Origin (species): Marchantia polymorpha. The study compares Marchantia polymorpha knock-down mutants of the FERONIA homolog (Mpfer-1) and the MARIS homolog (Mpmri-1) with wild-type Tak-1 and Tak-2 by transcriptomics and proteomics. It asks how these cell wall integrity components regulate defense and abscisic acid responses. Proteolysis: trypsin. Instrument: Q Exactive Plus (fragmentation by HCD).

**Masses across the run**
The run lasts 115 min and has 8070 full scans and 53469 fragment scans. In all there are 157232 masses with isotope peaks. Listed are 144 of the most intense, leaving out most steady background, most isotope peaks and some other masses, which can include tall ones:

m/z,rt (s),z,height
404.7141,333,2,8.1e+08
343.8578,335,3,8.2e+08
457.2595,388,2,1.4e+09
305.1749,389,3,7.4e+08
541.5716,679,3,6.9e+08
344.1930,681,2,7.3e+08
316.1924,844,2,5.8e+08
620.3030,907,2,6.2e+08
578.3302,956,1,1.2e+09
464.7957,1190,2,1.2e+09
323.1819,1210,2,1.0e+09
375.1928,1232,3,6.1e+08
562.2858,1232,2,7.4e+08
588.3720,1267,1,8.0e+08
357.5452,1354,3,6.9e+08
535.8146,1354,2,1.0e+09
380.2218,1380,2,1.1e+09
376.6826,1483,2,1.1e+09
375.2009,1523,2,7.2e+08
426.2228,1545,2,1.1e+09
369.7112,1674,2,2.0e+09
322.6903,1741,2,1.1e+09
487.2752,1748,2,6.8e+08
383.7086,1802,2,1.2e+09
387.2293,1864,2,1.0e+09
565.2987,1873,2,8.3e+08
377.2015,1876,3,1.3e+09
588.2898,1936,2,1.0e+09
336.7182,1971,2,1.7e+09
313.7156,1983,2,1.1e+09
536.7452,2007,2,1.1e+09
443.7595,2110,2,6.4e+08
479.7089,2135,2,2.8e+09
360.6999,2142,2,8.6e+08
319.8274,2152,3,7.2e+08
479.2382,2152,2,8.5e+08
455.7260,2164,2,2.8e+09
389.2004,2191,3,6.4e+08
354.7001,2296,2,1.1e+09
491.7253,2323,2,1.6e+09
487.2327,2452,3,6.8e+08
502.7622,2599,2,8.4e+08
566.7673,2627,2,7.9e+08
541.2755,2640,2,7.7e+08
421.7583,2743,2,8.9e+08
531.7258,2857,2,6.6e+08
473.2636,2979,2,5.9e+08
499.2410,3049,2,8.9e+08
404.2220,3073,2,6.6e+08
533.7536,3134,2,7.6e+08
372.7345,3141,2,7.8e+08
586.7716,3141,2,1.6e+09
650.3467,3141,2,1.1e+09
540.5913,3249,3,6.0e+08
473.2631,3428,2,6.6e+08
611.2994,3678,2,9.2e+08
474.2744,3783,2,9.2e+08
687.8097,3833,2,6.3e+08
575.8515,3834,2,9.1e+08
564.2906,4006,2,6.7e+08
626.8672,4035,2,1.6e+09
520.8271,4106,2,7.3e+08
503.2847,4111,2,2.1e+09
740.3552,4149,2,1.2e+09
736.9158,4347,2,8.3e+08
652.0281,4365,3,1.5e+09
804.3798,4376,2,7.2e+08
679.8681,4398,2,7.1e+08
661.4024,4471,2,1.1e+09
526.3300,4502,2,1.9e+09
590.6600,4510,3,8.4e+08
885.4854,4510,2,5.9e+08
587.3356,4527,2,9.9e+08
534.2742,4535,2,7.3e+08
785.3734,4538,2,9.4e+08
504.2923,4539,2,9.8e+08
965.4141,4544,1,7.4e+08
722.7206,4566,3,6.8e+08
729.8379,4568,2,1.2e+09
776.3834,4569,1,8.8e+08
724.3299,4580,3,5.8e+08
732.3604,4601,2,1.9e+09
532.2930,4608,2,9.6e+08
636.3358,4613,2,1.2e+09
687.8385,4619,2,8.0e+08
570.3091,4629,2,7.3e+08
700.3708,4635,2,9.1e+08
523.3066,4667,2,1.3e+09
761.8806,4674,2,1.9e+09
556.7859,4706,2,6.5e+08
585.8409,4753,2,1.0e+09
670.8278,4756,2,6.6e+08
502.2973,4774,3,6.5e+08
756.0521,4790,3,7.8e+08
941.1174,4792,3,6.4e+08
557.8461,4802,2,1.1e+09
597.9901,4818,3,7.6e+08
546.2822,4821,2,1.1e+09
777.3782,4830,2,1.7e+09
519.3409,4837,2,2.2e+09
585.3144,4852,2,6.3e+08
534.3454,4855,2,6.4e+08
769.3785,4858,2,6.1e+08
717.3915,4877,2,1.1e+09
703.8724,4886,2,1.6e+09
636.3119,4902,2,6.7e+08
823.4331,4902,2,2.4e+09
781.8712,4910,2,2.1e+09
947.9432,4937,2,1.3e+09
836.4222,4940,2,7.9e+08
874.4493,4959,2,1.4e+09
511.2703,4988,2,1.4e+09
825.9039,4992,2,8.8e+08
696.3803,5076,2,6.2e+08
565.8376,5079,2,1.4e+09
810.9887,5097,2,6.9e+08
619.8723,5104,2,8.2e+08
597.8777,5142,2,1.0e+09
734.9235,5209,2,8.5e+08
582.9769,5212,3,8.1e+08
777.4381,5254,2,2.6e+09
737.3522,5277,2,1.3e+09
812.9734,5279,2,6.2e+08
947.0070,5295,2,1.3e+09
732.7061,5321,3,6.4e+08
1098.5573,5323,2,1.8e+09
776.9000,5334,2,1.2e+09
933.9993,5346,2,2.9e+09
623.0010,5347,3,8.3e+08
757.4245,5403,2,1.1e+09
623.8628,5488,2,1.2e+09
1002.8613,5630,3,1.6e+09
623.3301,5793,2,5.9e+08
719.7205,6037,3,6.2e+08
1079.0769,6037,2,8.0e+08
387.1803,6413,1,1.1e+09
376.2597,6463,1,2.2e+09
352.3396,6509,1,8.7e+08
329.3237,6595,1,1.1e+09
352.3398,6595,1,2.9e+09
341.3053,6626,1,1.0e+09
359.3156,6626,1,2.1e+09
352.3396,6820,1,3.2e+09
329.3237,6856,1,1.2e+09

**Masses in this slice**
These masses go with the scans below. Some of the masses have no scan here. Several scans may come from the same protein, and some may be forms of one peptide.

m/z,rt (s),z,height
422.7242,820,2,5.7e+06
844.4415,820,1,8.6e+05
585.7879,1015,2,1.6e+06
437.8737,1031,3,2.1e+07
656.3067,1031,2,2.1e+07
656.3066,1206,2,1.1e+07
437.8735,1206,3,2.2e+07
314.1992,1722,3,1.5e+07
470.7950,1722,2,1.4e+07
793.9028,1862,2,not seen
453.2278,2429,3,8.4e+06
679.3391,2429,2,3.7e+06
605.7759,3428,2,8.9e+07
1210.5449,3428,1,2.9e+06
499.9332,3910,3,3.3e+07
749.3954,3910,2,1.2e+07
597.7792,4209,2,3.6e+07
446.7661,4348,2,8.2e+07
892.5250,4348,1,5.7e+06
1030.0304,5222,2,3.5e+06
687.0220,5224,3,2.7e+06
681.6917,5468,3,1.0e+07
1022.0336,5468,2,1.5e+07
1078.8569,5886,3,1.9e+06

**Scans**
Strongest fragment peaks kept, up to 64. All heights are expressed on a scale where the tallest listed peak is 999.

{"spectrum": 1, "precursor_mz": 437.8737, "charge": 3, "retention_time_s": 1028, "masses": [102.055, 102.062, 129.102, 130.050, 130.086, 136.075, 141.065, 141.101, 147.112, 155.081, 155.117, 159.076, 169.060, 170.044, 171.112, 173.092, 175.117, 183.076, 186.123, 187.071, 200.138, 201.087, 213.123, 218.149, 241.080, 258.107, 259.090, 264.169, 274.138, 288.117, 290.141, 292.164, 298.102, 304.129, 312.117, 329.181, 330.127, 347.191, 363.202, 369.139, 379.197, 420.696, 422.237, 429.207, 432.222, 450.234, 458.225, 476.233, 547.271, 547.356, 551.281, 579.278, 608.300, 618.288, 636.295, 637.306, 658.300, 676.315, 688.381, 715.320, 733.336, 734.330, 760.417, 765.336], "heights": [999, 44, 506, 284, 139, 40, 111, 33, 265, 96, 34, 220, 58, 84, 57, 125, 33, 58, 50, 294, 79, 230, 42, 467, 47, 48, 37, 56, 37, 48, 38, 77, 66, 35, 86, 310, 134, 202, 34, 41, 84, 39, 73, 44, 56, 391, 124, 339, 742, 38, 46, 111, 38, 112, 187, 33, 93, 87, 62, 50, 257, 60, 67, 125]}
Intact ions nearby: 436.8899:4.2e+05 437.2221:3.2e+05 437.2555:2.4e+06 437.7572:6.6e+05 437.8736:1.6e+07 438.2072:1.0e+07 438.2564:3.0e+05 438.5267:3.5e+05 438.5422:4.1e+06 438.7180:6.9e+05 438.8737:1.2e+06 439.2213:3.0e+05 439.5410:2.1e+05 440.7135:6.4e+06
Peak identities: 102.06 immonium E, 129.10 y1-H2O, 130.09 y1-NH3, 136.08 immonium Y, 141.07 internal-SA-H2O, 147.11 y1, 159.08 internal-SA, 169.06 internal-EG-H2O, 173.09 internal-AE-CO, 183.08 internal-AE-H2O, 187.07 internal-EG, 200.14 y2-H2O, 201.09 internal-AE, 218.15 y2, 241.08 internal-EE-H2O, 258.11 internal-AEG, 259.09 internal-EE, 264.17 a2, 274.14 y5 2+, 288.12 internal-SAE, 290.14 b5 2+, 292.16 b2, 312.12 internal-EAE-H2O, 329.18 y3-H2O, 330.13 internal-EAE, 347.19 y3, 379.20 b3, 422.24 a4, 432.22 b4-H2O, 450.23 b4, 458.23 y4-H2O, 476.23 y4, 547.27 y5, 551.28 a5, 579.28 b5, 608.30 a6, 618.29 b6-H2O, 636.30 b6, 658.30 y6-H2O, 676.32 y6, 715.32 y7-H2O, 733.34 y7, 765.34 b7
Top candidate: KYSAEGEAEEAK
Assignment confidence: 0.99
Protein: Fructose-bisphosphate aldolase (AXG93_4542s1060, A0A176W271)

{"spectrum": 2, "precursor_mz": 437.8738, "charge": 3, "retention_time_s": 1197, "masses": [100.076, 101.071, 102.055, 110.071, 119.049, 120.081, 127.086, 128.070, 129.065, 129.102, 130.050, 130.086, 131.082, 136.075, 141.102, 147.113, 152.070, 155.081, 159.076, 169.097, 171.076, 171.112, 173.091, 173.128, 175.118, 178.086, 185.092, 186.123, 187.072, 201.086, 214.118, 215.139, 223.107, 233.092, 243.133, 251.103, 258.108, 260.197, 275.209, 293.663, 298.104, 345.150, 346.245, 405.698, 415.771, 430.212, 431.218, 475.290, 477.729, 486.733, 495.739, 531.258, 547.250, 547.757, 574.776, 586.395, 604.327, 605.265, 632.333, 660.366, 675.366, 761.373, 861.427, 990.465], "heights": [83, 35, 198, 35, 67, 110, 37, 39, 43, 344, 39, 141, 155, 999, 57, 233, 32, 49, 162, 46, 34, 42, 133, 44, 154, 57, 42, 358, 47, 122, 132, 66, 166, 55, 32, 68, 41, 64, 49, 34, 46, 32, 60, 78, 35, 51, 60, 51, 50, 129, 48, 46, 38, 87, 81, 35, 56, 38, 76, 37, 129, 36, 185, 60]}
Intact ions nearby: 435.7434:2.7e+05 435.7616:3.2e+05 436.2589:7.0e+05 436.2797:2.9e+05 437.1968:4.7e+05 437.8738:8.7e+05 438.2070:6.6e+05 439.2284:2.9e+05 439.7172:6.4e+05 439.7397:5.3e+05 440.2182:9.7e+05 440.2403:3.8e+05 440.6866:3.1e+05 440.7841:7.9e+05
Peak identities: 102.06 immonium E, 129.10 y1-H2O, 130.09 y1-NH3, 131.08 internal-SA-CO, 136.08 immonium Y, 147.11 y1, 159.08 internal-SA, 173.09 internal-AE-CO, 187.07 internal-EG, 201.09 internal-AE, 223.11 a2, 233.09 b2-H2O, 251.10 b2, 258.11 internal-AEG, 275.21 y2, 293.66 y5-H2O 2+, 346.25 y3, 431.22 y8 2+, 475.29 y4, 486.73 y9-H2O 2+, 495.74 y9 2+, 531.26 y10 2+, 574.78 y11 2+, 604.33 y5, 675.37 y6, 861.43 y8, 990.47 y9
Top candidate: YSAEGEAEEAKK
Assignment confidence: 0.99
Protein: Fructose-bisphosphate aldolase (AXG93_4542s1060, A0A176W271)

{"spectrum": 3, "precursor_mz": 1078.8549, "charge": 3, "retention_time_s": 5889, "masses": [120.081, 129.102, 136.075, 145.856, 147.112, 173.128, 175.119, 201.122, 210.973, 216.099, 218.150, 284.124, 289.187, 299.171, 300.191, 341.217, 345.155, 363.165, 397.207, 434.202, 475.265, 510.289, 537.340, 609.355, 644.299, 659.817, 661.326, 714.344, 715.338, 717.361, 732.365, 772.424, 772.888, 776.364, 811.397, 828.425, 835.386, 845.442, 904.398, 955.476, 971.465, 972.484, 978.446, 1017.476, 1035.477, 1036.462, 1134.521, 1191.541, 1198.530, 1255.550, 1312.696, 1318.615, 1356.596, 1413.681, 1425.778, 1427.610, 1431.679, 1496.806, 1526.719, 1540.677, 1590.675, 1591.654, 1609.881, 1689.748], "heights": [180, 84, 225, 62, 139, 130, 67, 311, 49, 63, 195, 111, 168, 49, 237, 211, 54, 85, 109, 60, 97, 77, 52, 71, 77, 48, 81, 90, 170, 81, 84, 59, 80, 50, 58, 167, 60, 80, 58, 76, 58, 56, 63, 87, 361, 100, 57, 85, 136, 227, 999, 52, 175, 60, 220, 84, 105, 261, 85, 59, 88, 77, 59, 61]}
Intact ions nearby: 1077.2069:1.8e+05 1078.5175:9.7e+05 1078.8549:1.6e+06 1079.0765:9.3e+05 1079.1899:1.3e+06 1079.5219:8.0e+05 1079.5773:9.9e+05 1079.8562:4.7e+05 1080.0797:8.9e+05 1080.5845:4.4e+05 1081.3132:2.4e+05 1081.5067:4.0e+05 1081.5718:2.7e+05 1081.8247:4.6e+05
Peak identities: nothing assigned
Top candidate: unknown
Seems to contain ions of: NTFANLALPLFSMAEPVPPK [z=2] - 147.11 y1, 216.10 b2, 341.22 y3, 363.17 b3, 434.20 b4, 537.34 y5, 661.33 b6, 732.37 b7, 1312.70 y12, 1425.78 y13

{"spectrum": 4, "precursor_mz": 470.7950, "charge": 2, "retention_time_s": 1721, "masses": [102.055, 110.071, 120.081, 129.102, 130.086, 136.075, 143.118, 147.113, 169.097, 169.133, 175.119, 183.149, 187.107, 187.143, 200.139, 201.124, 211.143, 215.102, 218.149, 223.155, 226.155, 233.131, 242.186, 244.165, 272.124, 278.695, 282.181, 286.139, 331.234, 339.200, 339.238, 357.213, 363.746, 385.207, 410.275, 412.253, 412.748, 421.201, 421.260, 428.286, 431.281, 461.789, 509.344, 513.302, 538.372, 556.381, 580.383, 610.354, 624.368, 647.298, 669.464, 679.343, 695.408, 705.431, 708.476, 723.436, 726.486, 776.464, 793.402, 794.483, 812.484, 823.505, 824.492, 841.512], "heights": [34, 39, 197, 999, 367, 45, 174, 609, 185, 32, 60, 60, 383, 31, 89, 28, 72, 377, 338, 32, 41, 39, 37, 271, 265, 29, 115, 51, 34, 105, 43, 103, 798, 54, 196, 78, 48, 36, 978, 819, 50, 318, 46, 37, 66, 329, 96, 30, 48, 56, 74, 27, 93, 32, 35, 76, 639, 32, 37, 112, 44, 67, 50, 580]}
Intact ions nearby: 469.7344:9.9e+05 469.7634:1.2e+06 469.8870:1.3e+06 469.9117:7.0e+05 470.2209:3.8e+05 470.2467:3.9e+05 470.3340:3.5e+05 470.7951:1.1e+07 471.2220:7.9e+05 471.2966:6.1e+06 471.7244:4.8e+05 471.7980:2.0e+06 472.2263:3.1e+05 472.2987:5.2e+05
Peak identities: 129.10 y1-H2O, 130.09 y1-NH3, 147.11 y1, 183.15 internal-PI-CO, 187.11 a2, 200.14 y2-H2O, 201.12 y2-NH3, 211.14 internal-PI, 215.10 b2, 218.15 y2, 226.16 internal-KP, 242.19 internal-LK, 272.12 b3, 278.70 y5 2+, 282.18 internal-PIA, 286.14 internal-DGL, 331.23 y3, 339.24 internal-LKP, 357.21 a4, 363.75 y7 2+, 385.21 b4, 410.28 y4-H2O, 412.25 y8-H2O 2+, 412.75 y8-NH3 2+, 421.26 y8 2+, 428.29 y4, 461.79 p-H2O 2+, 513.30 b5, 556.38 y5, 610.35 b6, 669.46 y6, 705.43 b7-H2O, 723.44 b7, 726.49 y7, 776.46 b8-H2O, 823.51 y8-H2O, 824.49 y8-NH3, 841.51 y8
Top candidate: VDGLKPIAK
Assignment confidence: 0.99
Protein: Probable voltage-gated potassium channel subunit beta (AXG93_4102s1030, A0A176VXZ8)

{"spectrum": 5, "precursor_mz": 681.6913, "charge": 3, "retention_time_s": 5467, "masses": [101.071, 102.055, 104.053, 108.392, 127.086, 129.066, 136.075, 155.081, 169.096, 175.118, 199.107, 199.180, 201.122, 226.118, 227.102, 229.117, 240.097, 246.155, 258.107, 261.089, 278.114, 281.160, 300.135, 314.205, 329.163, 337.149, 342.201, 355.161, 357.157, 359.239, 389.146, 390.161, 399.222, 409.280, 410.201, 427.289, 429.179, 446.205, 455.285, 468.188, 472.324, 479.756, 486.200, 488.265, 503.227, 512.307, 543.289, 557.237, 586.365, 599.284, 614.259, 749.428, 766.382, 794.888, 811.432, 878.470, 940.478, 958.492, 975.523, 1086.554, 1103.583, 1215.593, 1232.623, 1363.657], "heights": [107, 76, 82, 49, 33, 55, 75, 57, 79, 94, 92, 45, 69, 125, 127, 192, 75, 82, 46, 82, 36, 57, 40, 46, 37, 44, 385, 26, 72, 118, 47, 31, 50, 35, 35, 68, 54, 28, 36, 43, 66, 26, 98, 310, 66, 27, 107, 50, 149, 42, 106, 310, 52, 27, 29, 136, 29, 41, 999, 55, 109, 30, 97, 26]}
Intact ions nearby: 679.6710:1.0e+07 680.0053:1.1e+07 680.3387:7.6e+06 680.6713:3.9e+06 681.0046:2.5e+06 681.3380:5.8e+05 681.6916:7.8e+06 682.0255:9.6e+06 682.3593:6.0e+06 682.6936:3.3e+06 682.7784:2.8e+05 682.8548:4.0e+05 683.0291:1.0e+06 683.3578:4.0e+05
Peak identities: 101.07 immonium Q, 102.06 immonium E, 104.05 immonium M, 127.09 internal-GP-CO, 136.08 immonium Y, 155.08 internal-GP, 169.10 internal-PA, 175.12 y1, 199.11 internal-PE-CO, 201.12 a2, 226.12 internal-QP, 227.10 internal-PE, 229.12 b2, 240.10 internal-EQ-H2O, 246.16 y2, 258.11 internal-EQ, 261.09 internal-ME, 278.11 internal-YN, 300.14 internal-PAM, 314.21 a3, 337.15 internal-EQP-H2O, 342.20 b3, 355.16 internal-EQP, 357.16 internal-GPAM, 359.24 y3, 389.15 internal-MEQ, 390.16 internal-PEY, 399.22 internal-DLIG, 427.29 a4, 429.18 internal-PAME, 455.29 b4, 472.32 y4, 479.76 y8-NH3 2+, 486.20 internal-MEQP, 488.27 y8 2+, 512.31 b5, 543.29 y9-H2O 2+, 557.24 internal-PAMEQ, 586.37 y5, 749.43 y6, 766.38 y13 2+, 794.89 y14 2+, 811.43 b8, 878.47 y7, 940.48 b9, 958.49 y8-NH3, 975.52 y8, 1086.55 y9-NH3, 1103.58 y9, 1215.59 y10-NH3, 1232.62 y10, 1363.66 y11
Top candidate: LDLIGPAMEQPEYNLLAR
Assignment confidence: 0.99
Protein: Probable voltage-gated potassium channel subunit beta (AXG93_4102s1030, A0A176VXZ8)

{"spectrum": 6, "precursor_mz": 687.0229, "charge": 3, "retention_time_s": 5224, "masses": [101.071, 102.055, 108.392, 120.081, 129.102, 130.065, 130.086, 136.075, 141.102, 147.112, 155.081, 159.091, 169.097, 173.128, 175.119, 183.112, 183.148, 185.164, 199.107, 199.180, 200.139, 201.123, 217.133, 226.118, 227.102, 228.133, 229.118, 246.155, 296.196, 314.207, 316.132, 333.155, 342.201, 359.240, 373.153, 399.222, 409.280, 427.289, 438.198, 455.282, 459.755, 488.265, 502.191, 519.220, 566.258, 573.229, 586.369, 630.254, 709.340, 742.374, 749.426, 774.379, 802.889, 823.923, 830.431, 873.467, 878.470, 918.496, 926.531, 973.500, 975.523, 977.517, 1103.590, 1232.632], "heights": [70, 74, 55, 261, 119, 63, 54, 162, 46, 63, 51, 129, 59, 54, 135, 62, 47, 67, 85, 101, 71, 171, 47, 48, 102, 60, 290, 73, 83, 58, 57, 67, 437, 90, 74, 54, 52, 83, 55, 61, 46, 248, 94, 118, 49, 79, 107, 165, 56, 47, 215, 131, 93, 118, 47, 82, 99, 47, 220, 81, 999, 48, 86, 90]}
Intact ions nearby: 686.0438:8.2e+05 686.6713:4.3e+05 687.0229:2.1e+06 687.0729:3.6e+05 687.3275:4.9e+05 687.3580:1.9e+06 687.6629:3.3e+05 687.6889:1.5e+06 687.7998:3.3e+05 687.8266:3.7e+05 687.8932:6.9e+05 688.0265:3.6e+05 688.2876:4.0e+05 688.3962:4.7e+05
Against scan 5, the neutral mass is about 15.99 Da heavier. Recurring here: that scan's y3, y5, y6, y7, y8, y8 2+, y9 and y10. Moved by the same mass, divided by the ion's charge: that scan's y13 2+ to 774.38, y14 2+ to 802.89.
Peak identities: 101.07 immonium Q, 102.06 immonium E, 136.08 immonium Y, 141.10 internal-PA-CO, 155.08 internal-GP, 169.10 internal-PA, 175.12 y1, 199.11 internal-PE-CO, 200.14 internal-NL-CO, 201.12 a2, 226.12 internal-QP, 227.10 internal-PE, 228.13 internal-NL, 229.12 b2, 246.16 y2, 314.21 a3, 316.13 internal-PAM[+15.9949], 342.20 b3, 359.24 y3, 373.15 internal-GPAM[+15.9949], 399.22 internal-DLIG, 427.29 a4, 455.28 b4, 488.27 y8 2+, 573.23 internal-PAM[+15.9949]EQ, 586.37 y5, 742.37 y13-CH4SO 2+, 749.43 y6, 774.38 y13 2+, 802.89 y14 2+, 878.47 y7, 975.52 y8, 1103.59 y9, 1232.63 y10
Top candidate: LDLIGPAM[+15.9949]EQPEYNLLAR
Assignment confidence: 0.99
Protein: Probable voltage-gated potassium channel subunit beta (AXG93_4102s1030, A0A176VXZ8)

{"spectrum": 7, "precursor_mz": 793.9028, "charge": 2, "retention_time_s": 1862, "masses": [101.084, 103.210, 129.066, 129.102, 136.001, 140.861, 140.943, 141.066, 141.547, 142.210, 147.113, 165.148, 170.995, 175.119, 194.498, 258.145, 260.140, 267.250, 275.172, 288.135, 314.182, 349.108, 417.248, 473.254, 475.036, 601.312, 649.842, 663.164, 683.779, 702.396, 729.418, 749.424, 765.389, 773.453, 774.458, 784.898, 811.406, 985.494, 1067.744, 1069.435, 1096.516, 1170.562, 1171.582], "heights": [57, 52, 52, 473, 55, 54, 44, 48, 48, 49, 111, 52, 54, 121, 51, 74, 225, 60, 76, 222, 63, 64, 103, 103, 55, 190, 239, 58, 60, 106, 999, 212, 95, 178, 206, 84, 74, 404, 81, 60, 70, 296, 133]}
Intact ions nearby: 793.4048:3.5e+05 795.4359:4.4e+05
Peak identities: 129.10 y1-H2O, 147.11 y1, 258.15 y2-NH3, 260.14 a2, 275.17 y2, 288.14 b2, 314.18 internal-KGQ, 417.25 y4, 473.25 b4, 601.31 b5, 649.84 y12 2+, 784.90 p-NH3 2+, 985.49 y9, 1096.52 y10-NH3, 1170.56 y11
Top candidate: TWKGQPENVEAAQK via the M+1 peak
Assignment confidence: 0.99
Protein: Fructose-bisphosphate aldolase (AXG93_4542s1060, A0A176W271)

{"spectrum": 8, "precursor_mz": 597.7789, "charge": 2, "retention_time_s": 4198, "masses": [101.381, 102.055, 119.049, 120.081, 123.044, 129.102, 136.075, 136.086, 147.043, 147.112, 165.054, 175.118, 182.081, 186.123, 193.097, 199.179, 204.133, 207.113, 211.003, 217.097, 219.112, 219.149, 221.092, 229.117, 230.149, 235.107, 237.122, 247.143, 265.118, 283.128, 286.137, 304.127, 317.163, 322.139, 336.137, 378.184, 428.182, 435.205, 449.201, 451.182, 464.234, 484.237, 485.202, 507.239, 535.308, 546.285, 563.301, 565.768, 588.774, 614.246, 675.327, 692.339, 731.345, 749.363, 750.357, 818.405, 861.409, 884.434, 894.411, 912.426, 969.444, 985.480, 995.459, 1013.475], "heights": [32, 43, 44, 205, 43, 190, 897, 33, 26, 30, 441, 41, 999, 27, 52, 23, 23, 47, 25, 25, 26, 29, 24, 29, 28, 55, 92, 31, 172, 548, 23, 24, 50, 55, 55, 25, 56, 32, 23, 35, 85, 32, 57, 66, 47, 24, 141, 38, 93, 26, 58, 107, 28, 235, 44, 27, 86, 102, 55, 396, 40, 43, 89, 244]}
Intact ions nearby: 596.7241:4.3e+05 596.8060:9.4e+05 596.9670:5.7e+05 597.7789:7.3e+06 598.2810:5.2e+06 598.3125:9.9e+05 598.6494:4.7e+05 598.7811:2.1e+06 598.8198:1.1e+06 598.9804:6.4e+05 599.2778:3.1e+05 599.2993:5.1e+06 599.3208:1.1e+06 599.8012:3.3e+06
Peak identities: 102.06 immonium E, 120.08 immonium F, 136.08 immonium Y, 182.08 y1, 186.12 b2, 193.10 internal-GY-CO, 219.15 internal-FV-CO, 221.09 internal-GY, 229.12 internal-VE, 247.14 internal-FV, 265.12 y2-H2O, 283.13 y2, 286.14 internal-VEG, 304.13 internal-GYT-H2O, 317.16 b3, 322.14 internal-GYT, 336.14 internal-GMF, 378.18 internal-MFV, 428.18 y3-H2O, 435.21 internal-GMFV, 449.20 internal-VEGY, 451.18 internal-EGYT, 464.23 b4, 485.20 y4-H2O, 507.24 b9 2+, 535.31 a5, 563.30 b5, 588.77 p-H2O 2+, 614.25 y5-H2O, 692.34 b6, 749.36 b7, 884.43 a8, 894.41 b8-H2O, 912.43 b8, 985.48 a9, 995.46 b9-H2O, 1013.48 b9
Top candidate: KGMFVEGYTY
Assignment confidence: 0.99
Protein: Fructose-bisphosphate aldolase (AXG93_4542s1060, A0A176W271)

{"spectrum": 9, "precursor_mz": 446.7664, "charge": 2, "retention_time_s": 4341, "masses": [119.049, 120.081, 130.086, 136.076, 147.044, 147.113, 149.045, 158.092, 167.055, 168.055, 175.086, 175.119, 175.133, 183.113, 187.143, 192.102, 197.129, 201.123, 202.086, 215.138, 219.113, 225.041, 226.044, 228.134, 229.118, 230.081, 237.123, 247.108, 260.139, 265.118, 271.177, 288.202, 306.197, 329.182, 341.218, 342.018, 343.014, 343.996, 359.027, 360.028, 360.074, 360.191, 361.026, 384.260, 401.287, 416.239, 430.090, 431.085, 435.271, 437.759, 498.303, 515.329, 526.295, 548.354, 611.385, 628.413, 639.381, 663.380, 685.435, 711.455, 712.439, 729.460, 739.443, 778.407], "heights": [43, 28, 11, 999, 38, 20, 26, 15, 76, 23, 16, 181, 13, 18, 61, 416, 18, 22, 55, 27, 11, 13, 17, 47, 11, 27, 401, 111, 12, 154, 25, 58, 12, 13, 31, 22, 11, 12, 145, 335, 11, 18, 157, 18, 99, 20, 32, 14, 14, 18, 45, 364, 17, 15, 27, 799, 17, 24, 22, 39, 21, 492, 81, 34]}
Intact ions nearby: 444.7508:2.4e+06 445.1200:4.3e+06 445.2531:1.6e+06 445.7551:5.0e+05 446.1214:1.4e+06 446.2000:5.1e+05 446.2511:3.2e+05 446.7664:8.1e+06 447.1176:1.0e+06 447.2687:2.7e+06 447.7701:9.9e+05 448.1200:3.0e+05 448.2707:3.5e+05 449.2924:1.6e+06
Peak identities: 136.08 immonium Y, 158.09 y1-NH3, 175.12 y1, 187.14 internal-TL-CO, 197.13 internal-TL-H2O, 215.14 internal-TL, 228.13 internal-LN, 237.12 a2, 247.11 b2-H2O, 265.12 b2, 271.18 y2-NH3, 288.20 y2, 306.20 y5-NH3 2+, 329.18 internal-TLN, 341.22 internal-LNL, 360.19 b3-H2O, 384.26 y3-NH3, 401.29 y3, 437.76 p-H2O 2+, 498.30 y4-NH3, 515.33 y4, 611.39 y5-NH3, 628.41 y5, 711.46 y6-H2O, 712.44 y6-NH3, 729.46 y6
Top candidate: YTLNLLR
Assignment confidence: 0.99
Protein: Fructose-bisphosphate aldolase (AXG93_4542s1060, A0A176W271)

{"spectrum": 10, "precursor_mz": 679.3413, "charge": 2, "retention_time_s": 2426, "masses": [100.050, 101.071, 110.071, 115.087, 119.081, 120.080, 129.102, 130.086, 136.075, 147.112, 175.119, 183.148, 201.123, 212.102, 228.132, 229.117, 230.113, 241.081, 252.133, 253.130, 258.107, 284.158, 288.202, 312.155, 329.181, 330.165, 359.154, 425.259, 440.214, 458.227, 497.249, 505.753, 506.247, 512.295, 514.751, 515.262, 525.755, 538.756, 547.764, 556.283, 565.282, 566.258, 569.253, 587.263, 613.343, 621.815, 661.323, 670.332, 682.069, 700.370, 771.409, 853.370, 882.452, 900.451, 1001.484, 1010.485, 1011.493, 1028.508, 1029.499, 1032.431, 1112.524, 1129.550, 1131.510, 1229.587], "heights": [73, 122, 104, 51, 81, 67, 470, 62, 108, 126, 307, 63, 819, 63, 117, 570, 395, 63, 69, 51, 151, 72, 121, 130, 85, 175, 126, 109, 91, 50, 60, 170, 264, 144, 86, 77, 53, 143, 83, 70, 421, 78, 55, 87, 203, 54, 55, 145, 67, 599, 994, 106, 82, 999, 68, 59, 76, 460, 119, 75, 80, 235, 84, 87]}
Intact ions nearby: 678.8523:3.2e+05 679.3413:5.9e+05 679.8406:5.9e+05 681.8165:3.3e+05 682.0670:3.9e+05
Peak identities: 101.07 immonium Q, 110.07 immonium H, 175.12 y1, 201.12 a2, 212.10 internal-TQ-H2O, 229.12 b2, 230.11 internal-TQ, 258.11 internal-QE, 288.20 y2, 312.16 b3-H2O, 330.17 b3, 359.15 internal-TQE, 425.26 y3, 440.21 b4-H2O, 458.23 b4, 505.75 y9-H2O 2+, 506.25 y9-NH3 2+, 512.30 y4, 514.75 y9 2+, 556.28 y10-H2O 2+, 565.28 y10 2+, 569.25 b5-H2O, 587.26 b5, 613.34 y5, 621.82 y11 2+, 670.33 p-H2O 2+, 700.37 y6, 771.41 y7, 882.45 y8-H2O, 900.45 y8, 1010.49 y9-H2O, 1011.49 y9-NH3, 1028.51 y9, 1112.52 y10-NH3, 1129.55 y10
Top candidate: DLTQEASTSHLR
Assignment confidence: 0.99
Protein: Uncharacterized protein (AXG93_59s1230, A0A176W2I9)

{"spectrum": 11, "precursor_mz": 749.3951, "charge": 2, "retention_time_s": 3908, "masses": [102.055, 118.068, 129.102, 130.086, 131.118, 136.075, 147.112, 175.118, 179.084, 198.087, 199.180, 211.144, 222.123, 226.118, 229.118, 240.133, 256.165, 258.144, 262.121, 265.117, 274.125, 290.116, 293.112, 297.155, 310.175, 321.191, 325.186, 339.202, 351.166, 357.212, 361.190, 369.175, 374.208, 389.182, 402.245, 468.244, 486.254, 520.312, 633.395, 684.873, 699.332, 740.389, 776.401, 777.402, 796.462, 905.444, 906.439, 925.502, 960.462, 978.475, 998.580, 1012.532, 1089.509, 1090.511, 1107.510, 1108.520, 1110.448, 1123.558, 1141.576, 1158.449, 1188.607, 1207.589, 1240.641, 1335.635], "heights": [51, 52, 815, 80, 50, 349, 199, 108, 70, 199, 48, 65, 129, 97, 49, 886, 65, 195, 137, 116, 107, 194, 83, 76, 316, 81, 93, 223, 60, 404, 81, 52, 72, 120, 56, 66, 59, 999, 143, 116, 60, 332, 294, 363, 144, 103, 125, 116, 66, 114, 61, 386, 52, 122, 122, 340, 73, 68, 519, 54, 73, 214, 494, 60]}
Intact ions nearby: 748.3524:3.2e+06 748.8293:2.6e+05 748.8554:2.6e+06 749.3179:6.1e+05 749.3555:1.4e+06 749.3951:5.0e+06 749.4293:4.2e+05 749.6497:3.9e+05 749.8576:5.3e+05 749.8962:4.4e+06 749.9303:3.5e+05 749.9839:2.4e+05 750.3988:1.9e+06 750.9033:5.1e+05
Peak identities: 102.06 a1, 129.10 y1-H2O, 130.09 y1-NH3, 136.08 immonium Y, 147.11 y1, 211.14 internal-LP, 229.12 internal-VE, 240.13 b2-H2O, 258.14 b2, 265.12 internal-EY-CO, 293.11 internal-EY, 310.18 y2, 339.20 b3-H2O, 357.21 b3, 374.21 internal-YLP, 468.24 b4-H2O, 486.25 b4, 520.31 y4, 633.40 y5, 684.87 y11 2+, 740.39 p-H2O 2+, 796.46 y6, 925.50 y7, 960.46 b8-H2O, 978.48 b8, 1012.53 y8, 1123.56 y9-H2O, 1141.58 y9, 1188.61 b10, 1240.64 y10
Top candidate: EKVESEYLPLYK
Assignment confidence: 0.99
Protein: Probable voltage-gated potassium channel subunit beta (AXG93_4102s1030, A0A176VXZ8)

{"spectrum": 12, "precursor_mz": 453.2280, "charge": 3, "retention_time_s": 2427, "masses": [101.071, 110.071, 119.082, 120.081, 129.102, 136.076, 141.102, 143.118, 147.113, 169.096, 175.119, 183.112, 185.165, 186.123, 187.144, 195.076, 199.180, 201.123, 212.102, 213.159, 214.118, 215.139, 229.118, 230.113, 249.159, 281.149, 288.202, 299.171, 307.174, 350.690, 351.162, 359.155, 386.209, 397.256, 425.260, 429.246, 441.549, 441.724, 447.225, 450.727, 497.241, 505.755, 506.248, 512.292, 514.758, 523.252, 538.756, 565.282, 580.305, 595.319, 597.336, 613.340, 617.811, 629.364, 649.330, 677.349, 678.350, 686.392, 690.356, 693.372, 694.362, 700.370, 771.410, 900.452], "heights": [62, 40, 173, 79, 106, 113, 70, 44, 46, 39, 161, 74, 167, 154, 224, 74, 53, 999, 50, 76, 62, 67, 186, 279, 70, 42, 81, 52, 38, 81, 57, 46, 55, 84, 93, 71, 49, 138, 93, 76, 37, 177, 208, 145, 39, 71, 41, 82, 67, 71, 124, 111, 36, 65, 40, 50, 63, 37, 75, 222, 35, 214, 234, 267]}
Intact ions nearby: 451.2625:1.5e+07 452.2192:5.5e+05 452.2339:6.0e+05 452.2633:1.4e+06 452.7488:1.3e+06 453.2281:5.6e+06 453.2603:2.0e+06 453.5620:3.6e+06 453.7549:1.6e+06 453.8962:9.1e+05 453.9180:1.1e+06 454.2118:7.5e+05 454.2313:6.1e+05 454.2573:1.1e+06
The same neutral mass as scan 10, at another charge and at about the same time. The peaks in common include scan 10's y3, y4, y5, y6, y7, y8, y9 2+ and y10 2+.
Peak identities: 101.07 immonium Q, 110.07 immonium H, 175.12 y1, 187.14 internal-LT-CO, 201.12 a2, 212.10 internal-TQ-H2O, 215.14 internal-LT, 229.12 b2, 230.11 internal-TQ, 288.20 y2, 307.17 y5 2+, 350.69 y6 2+, 359.16 internal-TQE, 386.21 y7 2+, 425.26 y3, 441.72 y8-H2O 2+, 447.23 p-H2O 3+, 450.73 y8 2+, 505.76 y9-H2O 2+, 506.25 y9-NH3 2+, 512.29 y4, 514.76 y9 2+, 565.28 y10 2+, 613.34 y5, 700.37 y6, 771.41 y7, 900.45 y8
Top candidate: DLTQEASTSHLR
Assignment confidence: 0.99
Protein: Uncharacterized protein (AXG93_59s1230, A0A176W2I9)

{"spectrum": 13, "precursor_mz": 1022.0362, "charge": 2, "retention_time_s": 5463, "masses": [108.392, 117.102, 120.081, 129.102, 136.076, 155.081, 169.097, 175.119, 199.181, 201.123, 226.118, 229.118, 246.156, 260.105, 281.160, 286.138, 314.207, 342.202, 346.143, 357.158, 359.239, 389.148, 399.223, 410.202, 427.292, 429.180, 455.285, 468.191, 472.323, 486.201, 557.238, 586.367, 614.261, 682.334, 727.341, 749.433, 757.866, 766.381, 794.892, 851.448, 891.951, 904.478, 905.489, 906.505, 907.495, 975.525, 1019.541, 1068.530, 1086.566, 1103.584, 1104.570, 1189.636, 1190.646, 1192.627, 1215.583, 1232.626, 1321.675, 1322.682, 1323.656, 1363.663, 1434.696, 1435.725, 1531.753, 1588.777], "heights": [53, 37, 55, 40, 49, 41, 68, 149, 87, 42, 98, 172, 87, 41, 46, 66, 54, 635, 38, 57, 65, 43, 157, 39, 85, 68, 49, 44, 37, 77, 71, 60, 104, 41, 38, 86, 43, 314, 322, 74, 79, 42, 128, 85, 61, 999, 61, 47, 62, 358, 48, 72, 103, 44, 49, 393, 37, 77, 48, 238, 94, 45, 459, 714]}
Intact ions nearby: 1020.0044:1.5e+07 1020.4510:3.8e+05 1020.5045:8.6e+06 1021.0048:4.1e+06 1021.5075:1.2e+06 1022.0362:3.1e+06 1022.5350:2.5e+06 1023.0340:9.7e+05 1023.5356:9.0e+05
The same neutral mass as scan 5, in a different charge state and at about the same time. Shared peaks include scan 5's y5, y6, y8, y9, y10, y11, y13 2+ and y14 2+.
Peak identities: 136.08 immonium Y, 155.08 internal-GP, 169.10 internal-PA, 175.12 y1, 201.12 a2, 226.12 internal-QP, 229.12 b2, 246.16 y2, 314.21 a3, 342.20 b3, 357.16 internal-GPAM, 359.24 y3, 389.15 internal-MEQ, 399.22 internal-DLIG, 427.29 a4, 429.18 internal-PAME, 455.29 b4, 472.32 y4, 486.20 internal-MEQP, 557.24 internal-PAMEQ, 586.37 y5, 682.33 y11 2+, 749.43 y6, 757.87 y13-NH3 2+, 766.38 y13 2+, 794.89 y14 2+, 975.53 y8, 1068.53 b10, 1086.57 y9-NH3, 1103.58 y9, 1232.63 y10, 1363.66 y11, 1434.70 y12, 1531.75 y13, 1588.78 y14
Top candidate: LDLIGPAMEQPEYNLLAR
Assignment confidence: 0.99
Protein: Probable voltage-gated potassium channel subunit beta (AXG93_4102s1030, A0A176VXZ8)

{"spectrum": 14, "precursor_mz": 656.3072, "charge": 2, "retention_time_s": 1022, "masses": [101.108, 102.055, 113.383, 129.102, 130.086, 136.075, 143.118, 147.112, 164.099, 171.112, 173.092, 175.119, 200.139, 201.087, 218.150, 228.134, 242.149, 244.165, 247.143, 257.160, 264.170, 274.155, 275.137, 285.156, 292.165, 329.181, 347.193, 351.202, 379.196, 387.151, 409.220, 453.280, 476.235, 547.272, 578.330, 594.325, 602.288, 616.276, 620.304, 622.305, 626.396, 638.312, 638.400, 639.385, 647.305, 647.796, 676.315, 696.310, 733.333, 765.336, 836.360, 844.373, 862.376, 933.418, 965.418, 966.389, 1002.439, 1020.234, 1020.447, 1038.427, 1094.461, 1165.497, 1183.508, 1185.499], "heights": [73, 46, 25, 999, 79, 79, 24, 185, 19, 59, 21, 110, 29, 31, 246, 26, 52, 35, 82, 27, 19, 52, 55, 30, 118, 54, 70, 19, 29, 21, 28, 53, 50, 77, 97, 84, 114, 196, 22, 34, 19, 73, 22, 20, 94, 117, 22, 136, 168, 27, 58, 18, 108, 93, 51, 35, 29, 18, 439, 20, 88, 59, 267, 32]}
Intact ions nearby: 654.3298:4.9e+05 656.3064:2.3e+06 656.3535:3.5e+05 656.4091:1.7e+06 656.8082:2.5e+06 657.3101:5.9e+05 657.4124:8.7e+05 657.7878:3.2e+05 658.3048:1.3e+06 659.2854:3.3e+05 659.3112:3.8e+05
Same neutral mass as scan 1, at another charge and at about the same time. Recurring here: scan 1's b7, y1, y2, y3, y4, y5, y6 and y7.
Peak identities: 101.11 a1, 102.06 immonium E, 129.10 y1-H2O, 130.09 y1-NH3, 136.08 immonium Y, 147.11 y1, 173.09 internal-AE-CO, 200.14 y2-H2O, 201.09 internal-AE, 218.15 y2, 264.17 a2, 274.16 b2-H2O, 275.14 b2-NH3, 292.17 b2, 329.18 y3-H2O, 347.19 y3, 351.20 a3, 379.20 b3, 387.15 internal-AEGE, 476.24 y4, 547.27 y5, 647.31 p-H2O 2+, 647.80 p-NH3 2+, 676.32 y6, 733.33 y7, 765.34 b7, 844.37 y8-H2O, 862.38 y8, 933.42 y9, 965.42 b9, 1002.44 y10-H2O, 1020.45 y10, 1094.46 b10, 1165.50 b11, 1183.51 y11
Top candidate: KYSAEGEAEEAK
Assignment confidence: 0.99
Protein: Fructose-bisphosphate aldolase (AXG93_4542s1060, A0A176W271)

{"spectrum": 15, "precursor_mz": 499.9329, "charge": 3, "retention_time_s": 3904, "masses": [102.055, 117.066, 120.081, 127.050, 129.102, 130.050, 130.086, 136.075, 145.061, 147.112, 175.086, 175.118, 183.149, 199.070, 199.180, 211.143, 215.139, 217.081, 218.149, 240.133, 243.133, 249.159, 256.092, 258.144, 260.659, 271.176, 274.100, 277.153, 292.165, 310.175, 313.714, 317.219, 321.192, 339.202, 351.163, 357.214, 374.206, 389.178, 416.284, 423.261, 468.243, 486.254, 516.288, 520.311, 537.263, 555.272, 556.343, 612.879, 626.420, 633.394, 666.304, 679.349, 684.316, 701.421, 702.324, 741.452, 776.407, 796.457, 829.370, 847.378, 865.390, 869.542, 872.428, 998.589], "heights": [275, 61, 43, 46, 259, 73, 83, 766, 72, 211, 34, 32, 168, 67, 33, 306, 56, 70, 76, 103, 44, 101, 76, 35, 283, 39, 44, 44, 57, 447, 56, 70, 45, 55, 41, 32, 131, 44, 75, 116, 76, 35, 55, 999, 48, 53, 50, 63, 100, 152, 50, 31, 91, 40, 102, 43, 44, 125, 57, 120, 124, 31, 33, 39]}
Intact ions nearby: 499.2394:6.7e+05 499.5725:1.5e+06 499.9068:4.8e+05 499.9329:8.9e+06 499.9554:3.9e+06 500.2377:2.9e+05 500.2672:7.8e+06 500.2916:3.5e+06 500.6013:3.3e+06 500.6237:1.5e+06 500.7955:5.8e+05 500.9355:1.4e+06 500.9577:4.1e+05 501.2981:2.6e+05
The same neutral mass as scan 11, in a different charge state and at about the same time. Recurring here: that scan's b2, b3, b4, y1, y2, y4, y5 and y6.
Peak identities: 102.06 a1, 129.10 y1-H2O, 130.09 y1-NH3, 136.08 immonium Y, 147.11 y1, 183.15 internal-LP-CO, 199.07 internal-ES-H2O, 211.14 internal-LP, 217.08 internal-ES, 240.13 b2-H2O, 249.16 internal-YL-CO, 258.14 b2, 260.66 y4 2+, 277.15 internal-YL, 292.17 y2-H2O, 310.18 y2, 339.20 b3-H2O, 357.21 b3, 374.21 internal-YLP, 423.26 y3, 468.24 b4-H2O, 486.25 b4, 520.31 y4, 555.27 b5-H2O, 633.39 y5, 684.32 b6-H2O, 702.32 b6, 796.46 y6, 847.38 b7-H2O, 865.39 b7
Top candidate: EKVESEYLPLYK
Assignment confidence: 0.99
Protein: Probable voltage-gated potassium channel subunit beta (AXG93_4102s1030, A0A176VXZ8)

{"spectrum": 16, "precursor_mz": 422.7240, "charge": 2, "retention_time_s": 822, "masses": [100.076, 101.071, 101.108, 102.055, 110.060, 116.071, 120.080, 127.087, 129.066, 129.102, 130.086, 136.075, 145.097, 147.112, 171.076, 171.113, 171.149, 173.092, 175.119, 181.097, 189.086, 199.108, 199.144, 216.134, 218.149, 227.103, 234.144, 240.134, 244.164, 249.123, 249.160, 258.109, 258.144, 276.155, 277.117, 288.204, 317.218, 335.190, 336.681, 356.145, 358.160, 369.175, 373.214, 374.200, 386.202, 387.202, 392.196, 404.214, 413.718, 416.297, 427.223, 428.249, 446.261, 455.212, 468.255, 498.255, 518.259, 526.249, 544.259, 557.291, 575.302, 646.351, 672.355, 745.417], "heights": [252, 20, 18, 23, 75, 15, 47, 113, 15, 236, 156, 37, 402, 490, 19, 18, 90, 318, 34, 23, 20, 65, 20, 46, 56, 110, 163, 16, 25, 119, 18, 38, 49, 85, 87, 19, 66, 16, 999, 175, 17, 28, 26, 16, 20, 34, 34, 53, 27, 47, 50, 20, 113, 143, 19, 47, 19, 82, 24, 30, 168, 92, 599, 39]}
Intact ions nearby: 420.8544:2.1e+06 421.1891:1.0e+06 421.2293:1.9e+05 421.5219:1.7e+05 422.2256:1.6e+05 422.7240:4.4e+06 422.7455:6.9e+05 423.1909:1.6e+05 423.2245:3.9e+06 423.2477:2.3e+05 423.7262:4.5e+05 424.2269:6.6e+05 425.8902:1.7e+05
Peak identities: 101.11 immonium K, 102.06 immonium E, 129.10 y1-H2O, 130.09 y1-NH3, 145.10 a2, 147.11 y1, 171.11 internal-VA, 173.09 b2, 181.10 internal-TP-H2O, 199.11 internal-TP, 218.15 y2, 227.10 internal-PE, 317.22 y3, 336.68 y6 2+, 356.15 internal-PEE, 358.16 internal-EEV, 387.20 y7 2+, 413.72 p-H2O 2+, 428.25 y4-H2O, 446.26 y4, 455.21 internal-PEEV, 526.25 internal-PEEVA, 557.29 y5-H2O, 575.30 y5, 672.36 y6
Top candidate: ATPEEVAK
Assignment confidence: 0.99
Protein: Fructose-bisphosphate aldolase (AXG93_4542s1060, A0A176W271)

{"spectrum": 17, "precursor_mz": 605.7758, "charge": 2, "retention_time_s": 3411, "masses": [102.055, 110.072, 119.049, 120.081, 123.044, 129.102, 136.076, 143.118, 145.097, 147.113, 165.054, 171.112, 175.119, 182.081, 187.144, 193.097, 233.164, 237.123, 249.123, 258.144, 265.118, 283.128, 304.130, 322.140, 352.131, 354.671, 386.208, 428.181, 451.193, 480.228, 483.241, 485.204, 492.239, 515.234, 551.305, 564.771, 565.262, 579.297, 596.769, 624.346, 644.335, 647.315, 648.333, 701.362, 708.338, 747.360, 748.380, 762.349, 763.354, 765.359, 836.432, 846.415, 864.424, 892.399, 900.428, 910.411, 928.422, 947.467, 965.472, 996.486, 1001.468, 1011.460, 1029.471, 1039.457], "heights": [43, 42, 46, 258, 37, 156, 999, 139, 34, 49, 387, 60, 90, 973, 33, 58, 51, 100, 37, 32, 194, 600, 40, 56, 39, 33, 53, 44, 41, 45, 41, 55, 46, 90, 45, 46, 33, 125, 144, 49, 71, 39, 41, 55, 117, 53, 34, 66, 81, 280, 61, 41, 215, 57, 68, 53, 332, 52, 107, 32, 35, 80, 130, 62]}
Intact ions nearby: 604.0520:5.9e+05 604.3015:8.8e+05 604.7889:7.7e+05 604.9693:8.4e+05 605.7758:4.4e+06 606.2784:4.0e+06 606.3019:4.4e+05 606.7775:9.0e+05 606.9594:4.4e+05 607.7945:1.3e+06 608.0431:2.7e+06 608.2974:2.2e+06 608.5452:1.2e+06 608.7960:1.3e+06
Relative to scan 8, this peptide measures about 15.99 Da heavier. Shared peaks include that scan's y1 and y2. Moved by the same mass: that scan's b4 to 480.23, b5 to 579.30, b6 to 708.34, b7 to 765.36, b8 to 928.42.
Peak identities: 102.06 immonium E, 120.08 immonium F, 136.08 immonium Y, 182.08 y1, 265.12 y2-H2O, 283.13 y2, 304.13 internal-GYT-H2O, 322.14 internal-GYT, 352.13 internal-GM[+15.9949]F, 354.67 b6 2+, 428.18 y3-H2O, 480.23 b4, 485.20 y4-H2O, 515.23 b9 2+, 579.30 b5, 596.77 p-H2O 2+, 644.34 b6-CH4SO, 701.36 b7-CH4SO, 708.34 b6, 765.36 b7, 864.42 b8-CH4SO, 900.43 a8, 910.41 b8-H2O, 928.42 b8, 965.47 b9-CH4SO, 1001.47 a9, 1011.46 b9-H2O, 1029.47 b9
Top candidate: KGM[+15.9949]FVEGYTY
Assignment confidence: 0.99
Protein: Fructose-bisphosphate aldolase (AXG93_4542s1060, A0A176W271)

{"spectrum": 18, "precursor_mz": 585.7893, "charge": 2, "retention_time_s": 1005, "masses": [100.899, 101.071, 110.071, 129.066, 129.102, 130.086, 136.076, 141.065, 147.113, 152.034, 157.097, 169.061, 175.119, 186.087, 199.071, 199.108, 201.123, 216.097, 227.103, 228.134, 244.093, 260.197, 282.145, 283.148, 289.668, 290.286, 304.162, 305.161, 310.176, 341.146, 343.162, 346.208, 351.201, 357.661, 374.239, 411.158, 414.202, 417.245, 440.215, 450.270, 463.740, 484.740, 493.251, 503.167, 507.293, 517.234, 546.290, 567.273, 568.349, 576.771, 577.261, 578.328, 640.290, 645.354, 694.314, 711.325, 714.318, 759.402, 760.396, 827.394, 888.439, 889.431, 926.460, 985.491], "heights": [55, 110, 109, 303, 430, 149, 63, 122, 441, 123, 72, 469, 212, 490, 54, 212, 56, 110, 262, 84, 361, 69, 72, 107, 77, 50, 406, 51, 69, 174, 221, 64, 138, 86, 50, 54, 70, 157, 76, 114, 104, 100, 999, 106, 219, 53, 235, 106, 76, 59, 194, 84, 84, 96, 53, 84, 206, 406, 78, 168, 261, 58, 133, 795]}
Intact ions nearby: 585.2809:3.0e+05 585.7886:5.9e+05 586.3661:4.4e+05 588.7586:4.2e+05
Peak identities: 101.07 immonium Q, 129.10 y1-H2O, 130.09 y1-NH3, 147.11 y1, 169.06 b2-NH3, 186.09 b2, 199.11 internal-PE-CO, 216.10 internal-EN-CO, 227.10 internal-PE, 244.09 internal-EN, 341.15 internal-PEN, 343.16 internal-ENV, 346.21 y3, 417.25 y4, 440.22 internal-PENV, 484.74 y9-NH3 2+, 493.25 y9 2+, 546.29 y5, 640.29 internal-PENVEA, 645.35 y6, 759.40 y7, 888.44 y8, 985.49 y9
Top candidate: GQPENVEAAQK
Assignment confidence: 0.99
Protein: Fructose-bisphosphate aldolase (AXG93_4542s1060, A0A176W271)

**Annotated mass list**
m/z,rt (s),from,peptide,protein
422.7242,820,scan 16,ATPEEVAK,Fructose-bisphosphate aldolase (A0A176W271)
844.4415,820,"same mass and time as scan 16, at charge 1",ATPEEVAK,Fructose-bisphosphate aldolase (A0A176W271)
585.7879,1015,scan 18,GQPENVEAAQK,Fructose-bisphosphate aldolase (A0A176W271)
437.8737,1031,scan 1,KYSAEGEAEEAK,Fructose-bisphosphate aldolase (A0A176W271)
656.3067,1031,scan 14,KYSAEGEAEEAK,Fructose-bisphosphate aldolase (A0A176W271)
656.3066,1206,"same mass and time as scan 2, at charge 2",YSAEGEAEEAKK,Fructose-bisphosphate aldolase (A0A176W271)
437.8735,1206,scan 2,YSAEGEAEEAKK,Fructose-bisphosphate aldolase (A0A176W271)
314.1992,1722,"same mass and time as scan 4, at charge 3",VDGLKPIAK,Probable voltage-gated potassium channel subunit beta (A0A176VXZ8)
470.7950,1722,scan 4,VDGLKPIAK,Probable voltage-gated potassium channel subunit beta (A0A176VXZ8)
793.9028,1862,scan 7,TWKGQPENVEAAQK via the M+1 peak,Fructose-bisphosphate aldolase (A0A176W271)
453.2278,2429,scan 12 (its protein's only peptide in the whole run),DLTQEASTSHLR,Uncharacterized protein (A0A176W2I9) (rests on one peptide)
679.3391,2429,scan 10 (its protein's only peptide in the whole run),DLTQEASTSHLR,Uncharacterized protein (A0A176W2I9) (rests on one peptide)
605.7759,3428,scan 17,KGM[+15.9949]FVEGYTY,Fructose-bisphosphate aldolase (A0A176W271)
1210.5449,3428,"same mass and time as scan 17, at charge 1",KGM[+15.9949]FVEGYTY,Fructose-bisphosphate aldolase (A0A176W271)
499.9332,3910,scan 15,EKVESEYLPLYK,Probable voltage-gated potassium channel subunit beta (A0A176VXZ8)
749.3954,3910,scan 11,EKVESEYLPLYK,Probable voltage-gated potassium channel subunit beta (A0A176VXZ8)
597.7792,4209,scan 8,KGMFVEGYTY,Fructose-bisphosphate aldolase (A0A176W271)
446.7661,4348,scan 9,YTLNLLR,Fructose-bisphosphate aldolase (A0A176W271)
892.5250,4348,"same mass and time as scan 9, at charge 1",YTLNLLR,Fructose-bisphosphate aldolase (A0A176W271)
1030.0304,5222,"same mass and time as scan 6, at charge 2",LDLIGPAM[+15.9949]EQPEYNLLAR,Probable voltage-gated potassium channel subunit beta (A0A176VXZ8)
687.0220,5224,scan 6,LDLIGPAM[+15.9949]EQPEYNLLAR,Probable voltage-gated potassium channel subunit beta (A0A176VXZ8)
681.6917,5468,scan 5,LDLIGPAMEQPEYNLLAR,Probable voltage-gated potassium channel subunit beta (A0A176VXZ8)
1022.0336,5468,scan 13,LDLIGPAMEQPEYNLLAR,Probable voltage-gated potassium channel subunit beta (A0A176VXZ8)
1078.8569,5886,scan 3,unlabelled,-

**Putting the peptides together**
- Scans 1, 2, 7, 8, 9, 14, 16, 17 and 18: 7 peptides of Fructose-bisphosphate aldolase (AXG93_4542s1060, A0A176W271). These scans cover residues 281-295, 348-361 and 377-398 of its 398 residues.
- Scans 4, 5, 6, 11, 13 and 15: 3 peptides of Probable voltage-gated potassium channel subunit beta (AXG93_4102s1030, A0A176VXZ8). These scans cover residues 171-200 and 253-261 of its 330 residues.